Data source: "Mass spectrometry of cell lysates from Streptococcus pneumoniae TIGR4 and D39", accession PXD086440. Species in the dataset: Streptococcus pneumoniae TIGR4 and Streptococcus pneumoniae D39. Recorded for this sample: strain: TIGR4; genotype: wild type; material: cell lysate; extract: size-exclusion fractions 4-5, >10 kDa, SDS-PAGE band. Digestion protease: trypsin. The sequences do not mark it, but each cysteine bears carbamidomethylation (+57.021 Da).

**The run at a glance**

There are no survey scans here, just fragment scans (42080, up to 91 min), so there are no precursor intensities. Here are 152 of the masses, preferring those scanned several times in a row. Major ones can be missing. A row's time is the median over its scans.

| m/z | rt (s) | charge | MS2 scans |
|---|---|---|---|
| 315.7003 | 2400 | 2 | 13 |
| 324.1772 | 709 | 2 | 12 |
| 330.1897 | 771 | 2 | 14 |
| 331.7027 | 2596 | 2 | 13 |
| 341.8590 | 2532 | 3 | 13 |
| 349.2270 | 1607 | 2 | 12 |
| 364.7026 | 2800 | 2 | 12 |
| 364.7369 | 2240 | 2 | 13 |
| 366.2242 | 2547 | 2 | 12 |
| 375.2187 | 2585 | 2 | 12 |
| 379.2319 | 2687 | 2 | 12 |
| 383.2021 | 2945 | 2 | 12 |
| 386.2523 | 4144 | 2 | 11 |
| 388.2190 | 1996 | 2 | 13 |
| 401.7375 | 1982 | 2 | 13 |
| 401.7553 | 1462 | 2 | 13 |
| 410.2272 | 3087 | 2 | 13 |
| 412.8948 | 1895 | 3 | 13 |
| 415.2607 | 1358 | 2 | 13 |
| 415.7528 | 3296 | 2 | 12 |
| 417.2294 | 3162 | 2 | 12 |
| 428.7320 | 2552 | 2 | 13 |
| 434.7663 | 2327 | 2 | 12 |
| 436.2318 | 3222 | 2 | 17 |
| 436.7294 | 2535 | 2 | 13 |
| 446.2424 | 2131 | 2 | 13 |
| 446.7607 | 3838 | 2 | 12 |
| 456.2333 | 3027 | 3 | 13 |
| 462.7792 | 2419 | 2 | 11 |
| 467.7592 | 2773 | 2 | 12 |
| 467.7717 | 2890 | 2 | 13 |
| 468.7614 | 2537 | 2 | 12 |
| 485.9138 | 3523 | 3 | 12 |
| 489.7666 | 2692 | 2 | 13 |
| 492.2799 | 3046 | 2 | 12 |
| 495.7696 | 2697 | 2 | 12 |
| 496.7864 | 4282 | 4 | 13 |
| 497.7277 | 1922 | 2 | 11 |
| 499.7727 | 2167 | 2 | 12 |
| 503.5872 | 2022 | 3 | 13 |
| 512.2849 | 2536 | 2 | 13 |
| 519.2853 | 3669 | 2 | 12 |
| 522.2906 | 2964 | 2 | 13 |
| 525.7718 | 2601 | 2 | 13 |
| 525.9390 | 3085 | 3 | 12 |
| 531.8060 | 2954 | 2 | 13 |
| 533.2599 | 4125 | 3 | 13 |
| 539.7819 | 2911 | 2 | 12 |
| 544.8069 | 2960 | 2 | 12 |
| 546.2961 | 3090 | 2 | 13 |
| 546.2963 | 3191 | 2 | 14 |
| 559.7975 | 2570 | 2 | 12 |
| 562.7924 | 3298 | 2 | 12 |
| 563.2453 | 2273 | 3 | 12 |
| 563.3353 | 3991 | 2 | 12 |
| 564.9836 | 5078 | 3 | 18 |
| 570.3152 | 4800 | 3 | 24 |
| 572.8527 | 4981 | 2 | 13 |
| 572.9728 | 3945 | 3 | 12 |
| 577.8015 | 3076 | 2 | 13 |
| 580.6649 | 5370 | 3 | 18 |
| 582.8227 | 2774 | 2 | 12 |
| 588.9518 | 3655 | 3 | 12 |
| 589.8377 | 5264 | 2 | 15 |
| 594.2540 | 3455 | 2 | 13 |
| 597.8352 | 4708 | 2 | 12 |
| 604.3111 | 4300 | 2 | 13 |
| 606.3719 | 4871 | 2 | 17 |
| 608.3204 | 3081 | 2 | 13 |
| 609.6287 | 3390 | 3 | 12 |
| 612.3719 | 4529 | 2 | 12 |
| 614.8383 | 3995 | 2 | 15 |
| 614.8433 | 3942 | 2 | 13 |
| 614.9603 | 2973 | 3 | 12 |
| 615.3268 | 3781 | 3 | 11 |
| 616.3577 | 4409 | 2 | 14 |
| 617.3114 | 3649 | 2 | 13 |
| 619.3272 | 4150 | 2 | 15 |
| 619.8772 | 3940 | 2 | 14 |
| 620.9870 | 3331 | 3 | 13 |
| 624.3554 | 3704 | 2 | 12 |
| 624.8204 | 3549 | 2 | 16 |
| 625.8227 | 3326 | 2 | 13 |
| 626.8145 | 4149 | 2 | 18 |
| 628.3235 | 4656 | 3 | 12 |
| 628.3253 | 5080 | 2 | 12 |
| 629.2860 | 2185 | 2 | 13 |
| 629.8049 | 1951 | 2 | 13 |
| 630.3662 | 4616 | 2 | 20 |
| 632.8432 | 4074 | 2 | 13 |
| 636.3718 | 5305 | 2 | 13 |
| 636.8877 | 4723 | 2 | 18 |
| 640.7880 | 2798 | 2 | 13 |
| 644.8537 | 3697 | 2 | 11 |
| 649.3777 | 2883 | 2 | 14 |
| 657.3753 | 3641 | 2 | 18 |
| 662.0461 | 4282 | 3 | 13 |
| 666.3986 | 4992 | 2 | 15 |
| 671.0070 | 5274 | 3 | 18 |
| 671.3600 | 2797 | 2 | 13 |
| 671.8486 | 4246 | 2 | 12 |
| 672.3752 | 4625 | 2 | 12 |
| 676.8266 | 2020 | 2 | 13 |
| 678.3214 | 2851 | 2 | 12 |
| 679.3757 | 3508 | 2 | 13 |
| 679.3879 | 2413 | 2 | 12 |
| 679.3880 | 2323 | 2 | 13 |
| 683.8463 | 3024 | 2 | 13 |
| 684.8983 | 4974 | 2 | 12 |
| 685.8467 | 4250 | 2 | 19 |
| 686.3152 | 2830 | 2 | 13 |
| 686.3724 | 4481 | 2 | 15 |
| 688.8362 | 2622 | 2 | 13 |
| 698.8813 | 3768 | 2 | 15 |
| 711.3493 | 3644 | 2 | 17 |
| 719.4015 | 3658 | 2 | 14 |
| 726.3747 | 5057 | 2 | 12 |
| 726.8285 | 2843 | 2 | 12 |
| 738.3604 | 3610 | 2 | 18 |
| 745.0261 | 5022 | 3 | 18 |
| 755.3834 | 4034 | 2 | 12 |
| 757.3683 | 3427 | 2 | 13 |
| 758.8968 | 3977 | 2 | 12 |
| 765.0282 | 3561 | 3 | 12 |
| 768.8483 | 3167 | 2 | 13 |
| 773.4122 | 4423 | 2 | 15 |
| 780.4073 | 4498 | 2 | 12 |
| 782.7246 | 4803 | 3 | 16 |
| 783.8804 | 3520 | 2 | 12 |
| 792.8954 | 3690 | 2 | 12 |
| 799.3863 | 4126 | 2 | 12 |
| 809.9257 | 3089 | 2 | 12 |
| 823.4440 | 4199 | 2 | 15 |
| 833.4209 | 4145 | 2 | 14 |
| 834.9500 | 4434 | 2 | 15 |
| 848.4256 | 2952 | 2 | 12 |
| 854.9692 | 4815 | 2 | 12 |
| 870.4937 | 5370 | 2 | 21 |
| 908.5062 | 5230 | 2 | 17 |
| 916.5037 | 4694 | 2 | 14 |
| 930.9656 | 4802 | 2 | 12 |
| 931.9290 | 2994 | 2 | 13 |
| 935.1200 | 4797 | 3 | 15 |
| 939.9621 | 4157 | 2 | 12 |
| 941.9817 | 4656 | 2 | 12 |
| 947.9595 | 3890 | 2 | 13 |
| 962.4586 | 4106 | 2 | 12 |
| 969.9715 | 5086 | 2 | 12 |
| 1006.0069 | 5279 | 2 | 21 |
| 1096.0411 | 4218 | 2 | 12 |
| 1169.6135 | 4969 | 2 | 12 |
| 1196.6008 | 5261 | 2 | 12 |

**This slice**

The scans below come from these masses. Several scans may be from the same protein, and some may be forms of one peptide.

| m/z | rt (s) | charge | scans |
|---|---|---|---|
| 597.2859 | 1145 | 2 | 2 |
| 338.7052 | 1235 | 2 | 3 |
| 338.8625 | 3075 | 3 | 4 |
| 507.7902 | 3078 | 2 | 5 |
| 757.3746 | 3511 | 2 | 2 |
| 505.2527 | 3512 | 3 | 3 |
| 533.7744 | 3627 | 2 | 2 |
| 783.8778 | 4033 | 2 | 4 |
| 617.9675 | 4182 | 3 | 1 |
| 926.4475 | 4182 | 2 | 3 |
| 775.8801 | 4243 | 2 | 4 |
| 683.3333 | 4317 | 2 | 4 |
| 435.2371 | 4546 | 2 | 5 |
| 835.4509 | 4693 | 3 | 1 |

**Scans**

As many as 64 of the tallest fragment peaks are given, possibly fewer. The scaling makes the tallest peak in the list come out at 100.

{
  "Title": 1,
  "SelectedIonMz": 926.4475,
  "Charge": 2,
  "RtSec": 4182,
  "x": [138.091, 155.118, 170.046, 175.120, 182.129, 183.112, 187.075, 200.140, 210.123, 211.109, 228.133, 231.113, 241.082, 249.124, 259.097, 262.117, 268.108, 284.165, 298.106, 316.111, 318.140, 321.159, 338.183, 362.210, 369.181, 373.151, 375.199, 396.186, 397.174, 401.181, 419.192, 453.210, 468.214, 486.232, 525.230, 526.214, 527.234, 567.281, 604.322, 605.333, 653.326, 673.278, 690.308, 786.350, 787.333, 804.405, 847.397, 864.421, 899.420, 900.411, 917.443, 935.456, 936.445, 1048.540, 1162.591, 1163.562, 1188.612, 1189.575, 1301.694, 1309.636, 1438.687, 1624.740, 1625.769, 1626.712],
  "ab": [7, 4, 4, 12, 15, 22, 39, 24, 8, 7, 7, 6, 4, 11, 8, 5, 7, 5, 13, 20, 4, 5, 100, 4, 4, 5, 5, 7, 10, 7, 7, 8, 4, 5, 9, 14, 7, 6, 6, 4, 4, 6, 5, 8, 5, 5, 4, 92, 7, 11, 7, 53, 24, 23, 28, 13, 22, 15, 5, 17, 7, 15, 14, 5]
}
Call: QVGEEFNLAPNSLDYR
How sure: high, 99%
Other contenders: n/a
Identified fragments: 175.120 y1; 200.140 a2; 210.123 b2-H2O; 211.109 b2-NH3; 228.133 b2; 262.117 FN internal; 321.159 y2-NH3; 338.183 y2; 396.186 b4-H2O; 397.174 b4-NH3; 453.210 y3; 525.230 b5-H2O; 526.214 b5-NH3; 653.326 y5; 673.278 b6-NH3; 690.308 b6; 786.350 b7-H2O; 787.333 b7-NH3; 847.397 y7-NH3; 864.421 y7; 899.420 b8-H2O; 900.411 b8-NH3; 917.443 b8; 935.456 y8; 1048.540 y9; 1162.591 y10; 1309.636 y11; 1438.687 y12; 1624.740 y14

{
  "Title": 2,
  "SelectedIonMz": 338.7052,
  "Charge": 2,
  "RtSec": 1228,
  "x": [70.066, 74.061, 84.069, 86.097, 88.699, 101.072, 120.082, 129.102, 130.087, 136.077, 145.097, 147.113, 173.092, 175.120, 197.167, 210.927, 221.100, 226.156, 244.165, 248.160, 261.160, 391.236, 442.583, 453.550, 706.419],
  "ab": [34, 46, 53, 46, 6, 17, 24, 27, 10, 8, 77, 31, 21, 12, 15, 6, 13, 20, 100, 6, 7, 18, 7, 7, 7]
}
Call: unassigned

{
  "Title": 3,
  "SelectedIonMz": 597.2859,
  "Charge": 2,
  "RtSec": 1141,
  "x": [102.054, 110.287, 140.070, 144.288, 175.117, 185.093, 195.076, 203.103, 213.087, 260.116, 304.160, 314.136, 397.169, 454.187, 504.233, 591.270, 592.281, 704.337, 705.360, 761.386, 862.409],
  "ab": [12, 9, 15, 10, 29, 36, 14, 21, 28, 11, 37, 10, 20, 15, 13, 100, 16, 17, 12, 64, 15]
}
Call: ETTTGISAEER
How sure: high, 99%
Other contenders: n/a
Identified fragments: 102.054 a1; 175.117 y1; 203.103 a2; 213.087 b2-H2O; 304.160 y2; 314.136 b3-H2O; 504.233 y4; 591.270 y5; 761.386 y7; 862.409 y8

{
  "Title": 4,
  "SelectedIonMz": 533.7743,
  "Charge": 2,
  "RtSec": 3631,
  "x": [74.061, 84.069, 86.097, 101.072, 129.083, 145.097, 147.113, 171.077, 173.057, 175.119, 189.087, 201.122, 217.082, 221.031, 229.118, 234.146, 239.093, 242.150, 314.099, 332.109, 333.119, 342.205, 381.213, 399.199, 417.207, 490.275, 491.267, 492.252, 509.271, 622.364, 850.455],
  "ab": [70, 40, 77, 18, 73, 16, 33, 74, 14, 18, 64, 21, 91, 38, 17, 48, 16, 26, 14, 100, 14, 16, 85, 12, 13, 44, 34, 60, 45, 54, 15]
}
Call: TDDLIQFSK
How sure: high, 99%
Other contenders: n/a
Identified fragments: 74.061 a1; 86.097 imm. L/I; 101.072 imm. Q; 147.113 y1; 189.087 a2; 201.122 DL-CO internal; 217.082 b2; 229.118 DL internal; 234.146 y2; 242.150 IQ internal; 314.099 b3-H2O; 332.109 b3; 381.213 y3; 491.267 y4-H2O; 509.271 y4

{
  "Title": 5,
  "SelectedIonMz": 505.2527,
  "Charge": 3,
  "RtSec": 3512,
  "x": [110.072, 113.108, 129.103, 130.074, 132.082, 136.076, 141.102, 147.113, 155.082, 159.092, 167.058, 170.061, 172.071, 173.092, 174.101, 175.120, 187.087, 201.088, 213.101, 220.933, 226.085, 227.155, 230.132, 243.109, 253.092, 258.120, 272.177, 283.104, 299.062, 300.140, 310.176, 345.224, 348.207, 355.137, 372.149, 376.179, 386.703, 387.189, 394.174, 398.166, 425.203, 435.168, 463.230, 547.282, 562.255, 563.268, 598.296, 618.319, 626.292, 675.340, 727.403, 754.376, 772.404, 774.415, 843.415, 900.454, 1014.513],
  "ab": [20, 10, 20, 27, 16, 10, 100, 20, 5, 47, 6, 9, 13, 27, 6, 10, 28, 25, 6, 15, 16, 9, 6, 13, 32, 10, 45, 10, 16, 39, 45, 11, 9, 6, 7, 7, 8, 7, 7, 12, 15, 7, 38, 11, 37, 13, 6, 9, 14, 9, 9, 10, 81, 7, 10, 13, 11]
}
Call: LWAENGAPLHDYK
How sure: high, 99%
Other contenders: n/a
Identified fragments: 110.072 imm. H; 129.103 y1-H2O; 136.076 imm. Y; 147.113 y1; 159.092 imm. W; 213.101 y3 2+; 243.109 NGA internal; 272.177 a2; 310.176 y2; 372.149 AENG internal; 386.703 y6 2+; 425.203 y3; 463.230 PLHD internal; 562.255 y4; 563.268 y10-H2O 2+; 626.292 PLHDY internal; 675.340 y5; 754.376 y6-H2O; 772.404 y6; 900.454 y8; 1014.513 y9

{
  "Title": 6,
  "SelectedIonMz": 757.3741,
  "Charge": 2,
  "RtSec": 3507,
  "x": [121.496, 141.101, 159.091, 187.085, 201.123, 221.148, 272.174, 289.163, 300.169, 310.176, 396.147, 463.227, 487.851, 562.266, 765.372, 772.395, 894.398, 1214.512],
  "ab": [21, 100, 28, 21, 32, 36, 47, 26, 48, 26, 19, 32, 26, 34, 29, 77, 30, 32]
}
Same neutral mass as scan 5, in a different charge state and at about the same time. The peaks in common include that scan's y2, y4 and y6.
Call: LWAENGAPLHDYK
How sure: fairly high, 90%
Other contenders: n/a
Identified fragments: 159.091 imm. W; 272.174 a2; 300.169 b2; 310.176 y2; 463.227 PLHD internal; 562.266 y4; 772.395 y6

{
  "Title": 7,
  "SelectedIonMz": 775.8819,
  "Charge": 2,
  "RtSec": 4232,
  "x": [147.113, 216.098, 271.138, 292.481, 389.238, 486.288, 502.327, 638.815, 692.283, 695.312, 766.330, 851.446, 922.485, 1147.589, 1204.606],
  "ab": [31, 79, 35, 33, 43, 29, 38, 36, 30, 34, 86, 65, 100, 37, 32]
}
Call: AGSMGPQASFDLLEK
How sure: high, 99%
Other contenders: n/a
Identified fragments: 147.113 y1; 216.098 b3; 389.238 y3; 502.327 y4; 851.446 y7; 922.485 y8; 1147.589 y10; 1204.606 y11

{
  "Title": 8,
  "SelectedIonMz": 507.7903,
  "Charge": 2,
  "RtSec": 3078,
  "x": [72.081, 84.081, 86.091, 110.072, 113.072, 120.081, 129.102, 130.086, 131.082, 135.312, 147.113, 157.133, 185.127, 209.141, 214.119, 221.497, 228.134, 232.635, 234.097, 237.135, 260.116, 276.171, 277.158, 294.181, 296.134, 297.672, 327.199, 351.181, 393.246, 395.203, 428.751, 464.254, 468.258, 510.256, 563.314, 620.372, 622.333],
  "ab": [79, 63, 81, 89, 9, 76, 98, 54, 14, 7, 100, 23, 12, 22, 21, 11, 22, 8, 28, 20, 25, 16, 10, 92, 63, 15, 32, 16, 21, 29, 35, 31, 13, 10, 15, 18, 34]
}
Call: GTHVNIVFK
How sure: high, 99%
Other contenders: n/a
Identified fragments: 72.081 imm. V; 84.081 imm. K-NH3; 110.072 imm. H; 120.081 imm. F; 129.102 y1-H2O; 130.086 y1-NH3; 131.082 a2; 147.113 y1; 209.141 HV-CO internal; 214.119 VN internal; 228.134 NI internal; 237.135 HV internal; 276.171 y2-H2O; 277.158 y2-NH3; 294.181 y2; 296.134 b3; 327.199 VNI internal; 393.246 y3; 395.203 b4; 428.751 y7 2+; 620.372 y5; 622.333 b6

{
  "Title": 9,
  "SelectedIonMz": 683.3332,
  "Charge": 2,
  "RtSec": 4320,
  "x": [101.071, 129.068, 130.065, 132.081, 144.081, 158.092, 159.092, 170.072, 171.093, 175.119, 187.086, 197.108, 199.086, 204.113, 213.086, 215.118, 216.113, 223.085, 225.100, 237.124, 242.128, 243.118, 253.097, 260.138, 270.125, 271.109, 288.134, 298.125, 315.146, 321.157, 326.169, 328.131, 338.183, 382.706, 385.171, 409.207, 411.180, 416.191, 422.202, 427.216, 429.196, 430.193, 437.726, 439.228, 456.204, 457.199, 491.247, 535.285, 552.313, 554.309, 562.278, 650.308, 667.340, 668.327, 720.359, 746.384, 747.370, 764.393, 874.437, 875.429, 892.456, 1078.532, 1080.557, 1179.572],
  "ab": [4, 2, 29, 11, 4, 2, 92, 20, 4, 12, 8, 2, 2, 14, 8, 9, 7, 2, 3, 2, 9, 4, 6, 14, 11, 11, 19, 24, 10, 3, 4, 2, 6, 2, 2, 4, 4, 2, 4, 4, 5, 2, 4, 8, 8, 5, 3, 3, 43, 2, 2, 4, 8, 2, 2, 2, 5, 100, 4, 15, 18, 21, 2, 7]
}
Call: WTWQPDITYR
How sure: high, 99%
Other contenders: n/a
Identified fragments: 101.071 imm. Q; 158.092 y1-NH3; 159.092 imm. W; 175.119 y1; 213.086 PD internal; 260.138 a2; 270.125 b2-H2O; 288.134 b2; 315.146 WQ internal; 321.157 y2-NH3; 326.169 PDI internal; 338.183 y2; 416.191 TWQ internal; 422.202 y3-NH3; 427.216 PDIT internal; 437.726 y7-H2O 2+; 439.228 y3; 456.204 b3-H2O; 535.285 y4-NH3; 552.313 y4; 650.308 y5-NH3; 667.340 y5; 746.384 y6-H2O; 747.370 y6-NH3; 764.393 y6; 874.437 y7-H2O; 875.429 y7-NH3; 892.456 y7; 1078.532 y8; 1179.572 y9

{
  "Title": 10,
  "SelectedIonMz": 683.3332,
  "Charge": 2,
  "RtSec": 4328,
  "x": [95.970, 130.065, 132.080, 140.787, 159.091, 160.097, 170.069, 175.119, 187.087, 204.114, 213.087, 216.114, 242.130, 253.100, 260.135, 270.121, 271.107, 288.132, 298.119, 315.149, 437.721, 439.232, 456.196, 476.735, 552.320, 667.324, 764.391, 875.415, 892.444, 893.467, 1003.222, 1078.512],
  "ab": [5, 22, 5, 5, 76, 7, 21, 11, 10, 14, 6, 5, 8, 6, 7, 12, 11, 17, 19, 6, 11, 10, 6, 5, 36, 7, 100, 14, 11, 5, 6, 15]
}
The same precursor as scan 9 and at about the same time. Recurring here: scan 9's b2, y1, y3, y4, y6, y7 and y8.
Call: WTWQPDITYR
How sure: high, 99%
Other contenders: n/a
Identified fragments: 159.091 imm. W; 160.097 imm. W M+1; 175.119 y1; 213.087 PD internal; 260.135 a2; 270.121 b2-H2O; 288.132 b2; 437.721 y7-H2O 2+; 439.232 y3; 456.196 b3-H2O; 552.320 y4; 764.391 y6; 875.415 y7-NH3; 892.444 y7; 1078.512 y8

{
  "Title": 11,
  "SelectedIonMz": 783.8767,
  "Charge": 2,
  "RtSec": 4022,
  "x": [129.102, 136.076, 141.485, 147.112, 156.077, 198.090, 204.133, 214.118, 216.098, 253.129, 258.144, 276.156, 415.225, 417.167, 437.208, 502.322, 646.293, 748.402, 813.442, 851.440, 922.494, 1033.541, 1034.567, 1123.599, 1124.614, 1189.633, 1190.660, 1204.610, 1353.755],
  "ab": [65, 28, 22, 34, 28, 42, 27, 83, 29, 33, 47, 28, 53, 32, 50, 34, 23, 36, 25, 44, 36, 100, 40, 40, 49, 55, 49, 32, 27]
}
Relative to scan 7, the neutral mass is about 15.99 Da heavier. The peaks in common include scan 7's b3, y1, y4, y7, y8 and y11.
Call: AGSM(ox)GPQASFDLLEK
How sure: high, 99%
Other contenders: n/a
Identified fragments: 129.102 y1-H2O; 147.112 y1; 198.090 b3-H2O; 216.098 b3; 258.144 y2-H2O; 276.156 y2; 502.322 y4; 851.440 y7; 922.494 y8; 1033.541 y9-NH3; 1204.610 y11

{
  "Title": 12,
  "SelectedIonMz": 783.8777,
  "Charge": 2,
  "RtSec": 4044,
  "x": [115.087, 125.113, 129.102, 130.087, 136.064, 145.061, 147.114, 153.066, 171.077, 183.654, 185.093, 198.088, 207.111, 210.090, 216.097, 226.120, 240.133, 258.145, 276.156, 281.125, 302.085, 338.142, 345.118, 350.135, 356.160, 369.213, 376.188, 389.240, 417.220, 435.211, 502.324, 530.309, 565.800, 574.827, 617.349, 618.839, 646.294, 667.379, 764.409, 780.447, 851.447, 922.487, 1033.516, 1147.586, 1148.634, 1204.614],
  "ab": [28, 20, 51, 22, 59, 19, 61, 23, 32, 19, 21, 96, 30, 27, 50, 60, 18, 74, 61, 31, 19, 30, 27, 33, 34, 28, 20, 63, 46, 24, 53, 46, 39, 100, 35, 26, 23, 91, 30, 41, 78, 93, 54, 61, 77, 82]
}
The same precursor as scan 11 and at about the same time. The peaks in common include that scan's b3, y1, y2, y4, y7, y8 and y11.
Call: AGSM(ox)GPQASFDLLEK
How sure: high, 99%
Other contenders: n/a
Identified fragments: 129.102 y1-H2O; 130.087 y1-NH3; 145.061 GS internal; 147.114 y1; 198.088 b3-H2O; 216.097 b3; 226.120 PQ internal; 258.145 y2-H2O; 276.156 y2; 345.118 b4-H2O; 350.135 SFD internal; 376.188 FDL internal; 389.240 y3; 417.220 y7-H2O 2+; 502.324 y4; 565.800 y10-NH3 2+; 617.349 y5; 764.409 y6; 851.447 y7; 922.487 y8; 1033.516 y9-NH3; 1147.586 y10; 1204.614 y11

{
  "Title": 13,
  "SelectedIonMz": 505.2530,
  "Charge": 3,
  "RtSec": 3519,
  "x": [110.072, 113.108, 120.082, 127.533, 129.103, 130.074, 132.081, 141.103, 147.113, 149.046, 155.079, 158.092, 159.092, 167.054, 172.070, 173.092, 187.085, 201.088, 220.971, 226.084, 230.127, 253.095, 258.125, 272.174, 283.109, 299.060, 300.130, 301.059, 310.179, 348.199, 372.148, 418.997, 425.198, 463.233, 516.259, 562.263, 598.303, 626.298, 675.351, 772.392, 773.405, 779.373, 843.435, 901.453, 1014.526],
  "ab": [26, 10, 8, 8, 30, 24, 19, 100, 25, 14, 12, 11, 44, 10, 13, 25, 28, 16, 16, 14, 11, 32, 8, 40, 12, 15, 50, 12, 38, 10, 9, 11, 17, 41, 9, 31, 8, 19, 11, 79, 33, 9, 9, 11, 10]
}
The same precursor as scan 5 and at about the same time. Shared peaks include that scan's y1, y2, y3, y4, y5 and y6.
Call: LWAENGAPLHDYK
How sure: high, 99%
Other contenders: n/a
Identified fragments: 110.072 imm. H; 129.103 y1-H2O; 147.113 y1; 159.092 imm. W; 272.174 a2; 310.179 y2; 425.198 y3; 463.233 PLHD internal; 562.263 y4; 626.298 PLHDY internal; 675.351 y5; 772.392 y6; 843.435 y7

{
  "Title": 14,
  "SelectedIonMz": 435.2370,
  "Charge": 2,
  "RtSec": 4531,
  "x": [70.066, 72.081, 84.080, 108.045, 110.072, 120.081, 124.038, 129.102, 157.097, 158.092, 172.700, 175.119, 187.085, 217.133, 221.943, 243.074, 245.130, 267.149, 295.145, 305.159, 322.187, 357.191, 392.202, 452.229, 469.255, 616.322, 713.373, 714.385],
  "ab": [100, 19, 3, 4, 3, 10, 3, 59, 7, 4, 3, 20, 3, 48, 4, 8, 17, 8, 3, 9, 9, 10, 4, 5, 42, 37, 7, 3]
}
Call: GVPFFFR
How sure: high, 99%
Other contenders: n/a
Identified fragments: 70.066 imm. P; 72.081 imm. V; 120.081 imm. F; 129.102 a2; 157.097 b2; 158.092 y1-NH3; 175.119 y1; 217.133 PF-CO internal; 245.130 PF internal; 267.149 FF-CO internal; 295.145 FF internal; 305.159 y2-NH3; 322.187 y2; 357.191 y5 2+; 452.229 y3-NH3; 469.255 y3; 616.322 y4; 713.373 y5

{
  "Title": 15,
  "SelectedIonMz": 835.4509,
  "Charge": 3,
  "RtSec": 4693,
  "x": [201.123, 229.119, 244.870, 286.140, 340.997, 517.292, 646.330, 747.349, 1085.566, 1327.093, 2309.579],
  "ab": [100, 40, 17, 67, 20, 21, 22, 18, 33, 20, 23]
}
Call: DLGLQSLHLLTNNPDKVEQLEK
How sure: low, 60%
Other contenders: something unlisted, low, 40%
Identified fragments: 201.123 a2; 229.119 b2; 286.140 b3; 517.292 y4; 646.330 y5; 1085.566 y9

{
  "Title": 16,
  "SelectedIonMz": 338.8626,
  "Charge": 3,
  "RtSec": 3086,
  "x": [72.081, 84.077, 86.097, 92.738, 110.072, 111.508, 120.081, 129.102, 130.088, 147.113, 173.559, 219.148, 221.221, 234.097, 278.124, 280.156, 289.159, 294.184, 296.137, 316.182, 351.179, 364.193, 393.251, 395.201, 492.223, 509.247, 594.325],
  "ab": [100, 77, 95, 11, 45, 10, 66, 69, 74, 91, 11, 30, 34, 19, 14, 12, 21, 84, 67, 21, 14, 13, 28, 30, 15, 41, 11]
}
The same neutral mass as scan 8, at another charge and at about the same time. Recurring here: scan 8's b3, b4, y1, y2 and y3.
Call: GTHVNIVFK
How sure: high, 99%
Other contenders: n/a
Identified fragments: 72.081 imm. V; 86.097 imm. L/I; 110.072 imm. H; 120.081 imm. F; 129.102 y1-H2O; 130.088 y1-NH3; 147.113 y1; 278.124 b3-H2O; 294.184 y2; 296.137 b3; 351.179 HVN internal; 393.251 y3; 395.201 b4; 492.223 b5-NH3; 509.247 b5

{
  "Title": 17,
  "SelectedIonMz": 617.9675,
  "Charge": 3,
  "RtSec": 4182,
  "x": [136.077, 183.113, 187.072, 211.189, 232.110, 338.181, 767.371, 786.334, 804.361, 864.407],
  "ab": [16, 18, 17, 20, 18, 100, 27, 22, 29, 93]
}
Call: QVGEEFNLAPNSLDYR
How sure: fairly high, 90%
Other contenders: n/a
Identified fragments: 136.077 imm. Y; 187.072 GE internal; 338.181 y2; 767.371 y6; 786.334 b7-H2O; 804.361 b7; 864.407 y7

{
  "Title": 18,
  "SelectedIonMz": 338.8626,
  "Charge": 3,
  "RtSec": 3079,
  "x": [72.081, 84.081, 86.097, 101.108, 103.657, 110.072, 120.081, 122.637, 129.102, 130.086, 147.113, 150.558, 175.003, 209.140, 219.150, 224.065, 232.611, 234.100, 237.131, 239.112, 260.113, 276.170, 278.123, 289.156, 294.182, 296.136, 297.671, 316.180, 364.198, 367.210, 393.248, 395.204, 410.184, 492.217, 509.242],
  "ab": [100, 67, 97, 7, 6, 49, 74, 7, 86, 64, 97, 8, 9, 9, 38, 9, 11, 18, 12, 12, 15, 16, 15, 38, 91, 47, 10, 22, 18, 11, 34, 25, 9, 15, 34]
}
Same precursor as scan 16 and at about the same time. The peaks in common include that scan's b3, b4, b5, y1, y2 and y3.
Call: GTHVNIVFK
How sure: high, 99%
Other contenders: n/a
Identified fragments: 72.081 imm. V; 84.081 imm. K-NH3; 86.097 imm. L/I; 101.108 imm. K; 110.072 imm. H; 120.081 imm. F; 129.102 y1-H2O; 130.086 y1-NH3; 147.113 y1; 239.112 TH internal; 276.170 y2-H2O; 278.123 b3-H2O; 294.182 y2; 296.136 b3; 367.210 a4; 393.248 y3; 395.204 b4; 492.217 b5-NH3; 509.242 b5

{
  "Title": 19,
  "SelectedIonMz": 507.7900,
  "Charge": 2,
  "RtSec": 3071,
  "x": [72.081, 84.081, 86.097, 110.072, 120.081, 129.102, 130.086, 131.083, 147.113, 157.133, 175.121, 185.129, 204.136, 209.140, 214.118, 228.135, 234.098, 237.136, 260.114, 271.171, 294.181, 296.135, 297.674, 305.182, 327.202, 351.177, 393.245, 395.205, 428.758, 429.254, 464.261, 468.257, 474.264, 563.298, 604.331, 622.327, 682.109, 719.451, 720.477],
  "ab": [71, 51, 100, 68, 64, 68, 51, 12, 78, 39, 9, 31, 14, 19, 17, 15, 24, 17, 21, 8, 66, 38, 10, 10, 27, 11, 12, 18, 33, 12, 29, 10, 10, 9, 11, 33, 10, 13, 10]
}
The same neutral mass as scan 16, at another charge and at about the same time. Recurring here: scan 16's b3, b4, y1, y2 and y3.
Call: GTHVNIVFK
How sure: high, 99%
Other contenders: n/a
Identified fragments: 72.081 imm. V; 84.081 imm. K-NH3; 86.097 imm. L/I; 110.072 imm. H; 120.081 imm. F; 129.102 y1-H2O; 130.086 y1-NH3; 131.083 a2; 147.113 y1; 209.140 HV-CO internal; 214.118 VN internal; 228.135 NI internal; 237.136 HV internal; 294.181 y2; 296.135 b3; 327.202 VNI internal; 351.177 HVN internal; 393.245 y3; 395.205 b4; 428.758 y7 2+; 464.261 HVNI internal; 604.331 b6-H2O; 622.327 b6; 719.451 y6

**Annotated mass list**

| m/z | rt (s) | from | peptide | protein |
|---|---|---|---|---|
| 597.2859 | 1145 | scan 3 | ETTTGISAEER | ribAB |
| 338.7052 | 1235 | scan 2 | unknown | - |
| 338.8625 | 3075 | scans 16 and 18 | GTHVNIVFK | zwf |
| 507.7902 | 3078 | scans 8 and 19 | GTHVNIVFK | zwf |
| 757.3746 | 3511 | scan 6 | LWAENGAPLHDYK | zwf |
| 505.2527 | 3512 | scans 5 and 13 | LWAENGAPLHDYK | zwf |
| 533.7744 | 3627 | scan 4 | TDDLIQFSK | ribAB |
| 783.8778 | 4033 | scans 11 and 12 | AGSM(ox)GPQASFDLLEK | zwf |
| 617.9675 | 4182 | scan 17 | QVGEEFNLAPNSLDYR | zwf |
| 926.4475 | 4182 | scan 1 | QVGEEFNLAPNSLDYR | zwf |
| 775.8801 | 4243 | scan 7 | AGSMGPQASFDLLEK | zwf |
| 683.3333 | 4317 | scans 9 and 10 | WTWQPDITYR | zwf |
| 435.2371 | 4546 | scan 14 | GVPFFFR | zwf |
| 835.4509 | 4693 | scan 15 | DLGLQSLHLLTNNPDKVEQLEK (uncertain) | ribAB, if the peptide is right |

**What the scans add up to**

- Scans 1, 5, 6, 7, 8, 9, 10, 11, 12, 13, 14, 16, 17, 18 and 19: 6 peptides of Glucose-6-phosphate 1-dehydrogenase (zwf, O54537). These scans cover residues 330-336, 345-353, 386-401, 448-475 and 480-489 of its 495 residues.
- Scans 3 and 4: 2 peptides of Riboflavin biosynthesis protein RibBA (ribAB, A0A0H2UN41). These scans cover residues 93-103 and 174-182 of its 401 residues. Scan 15 may belong here too.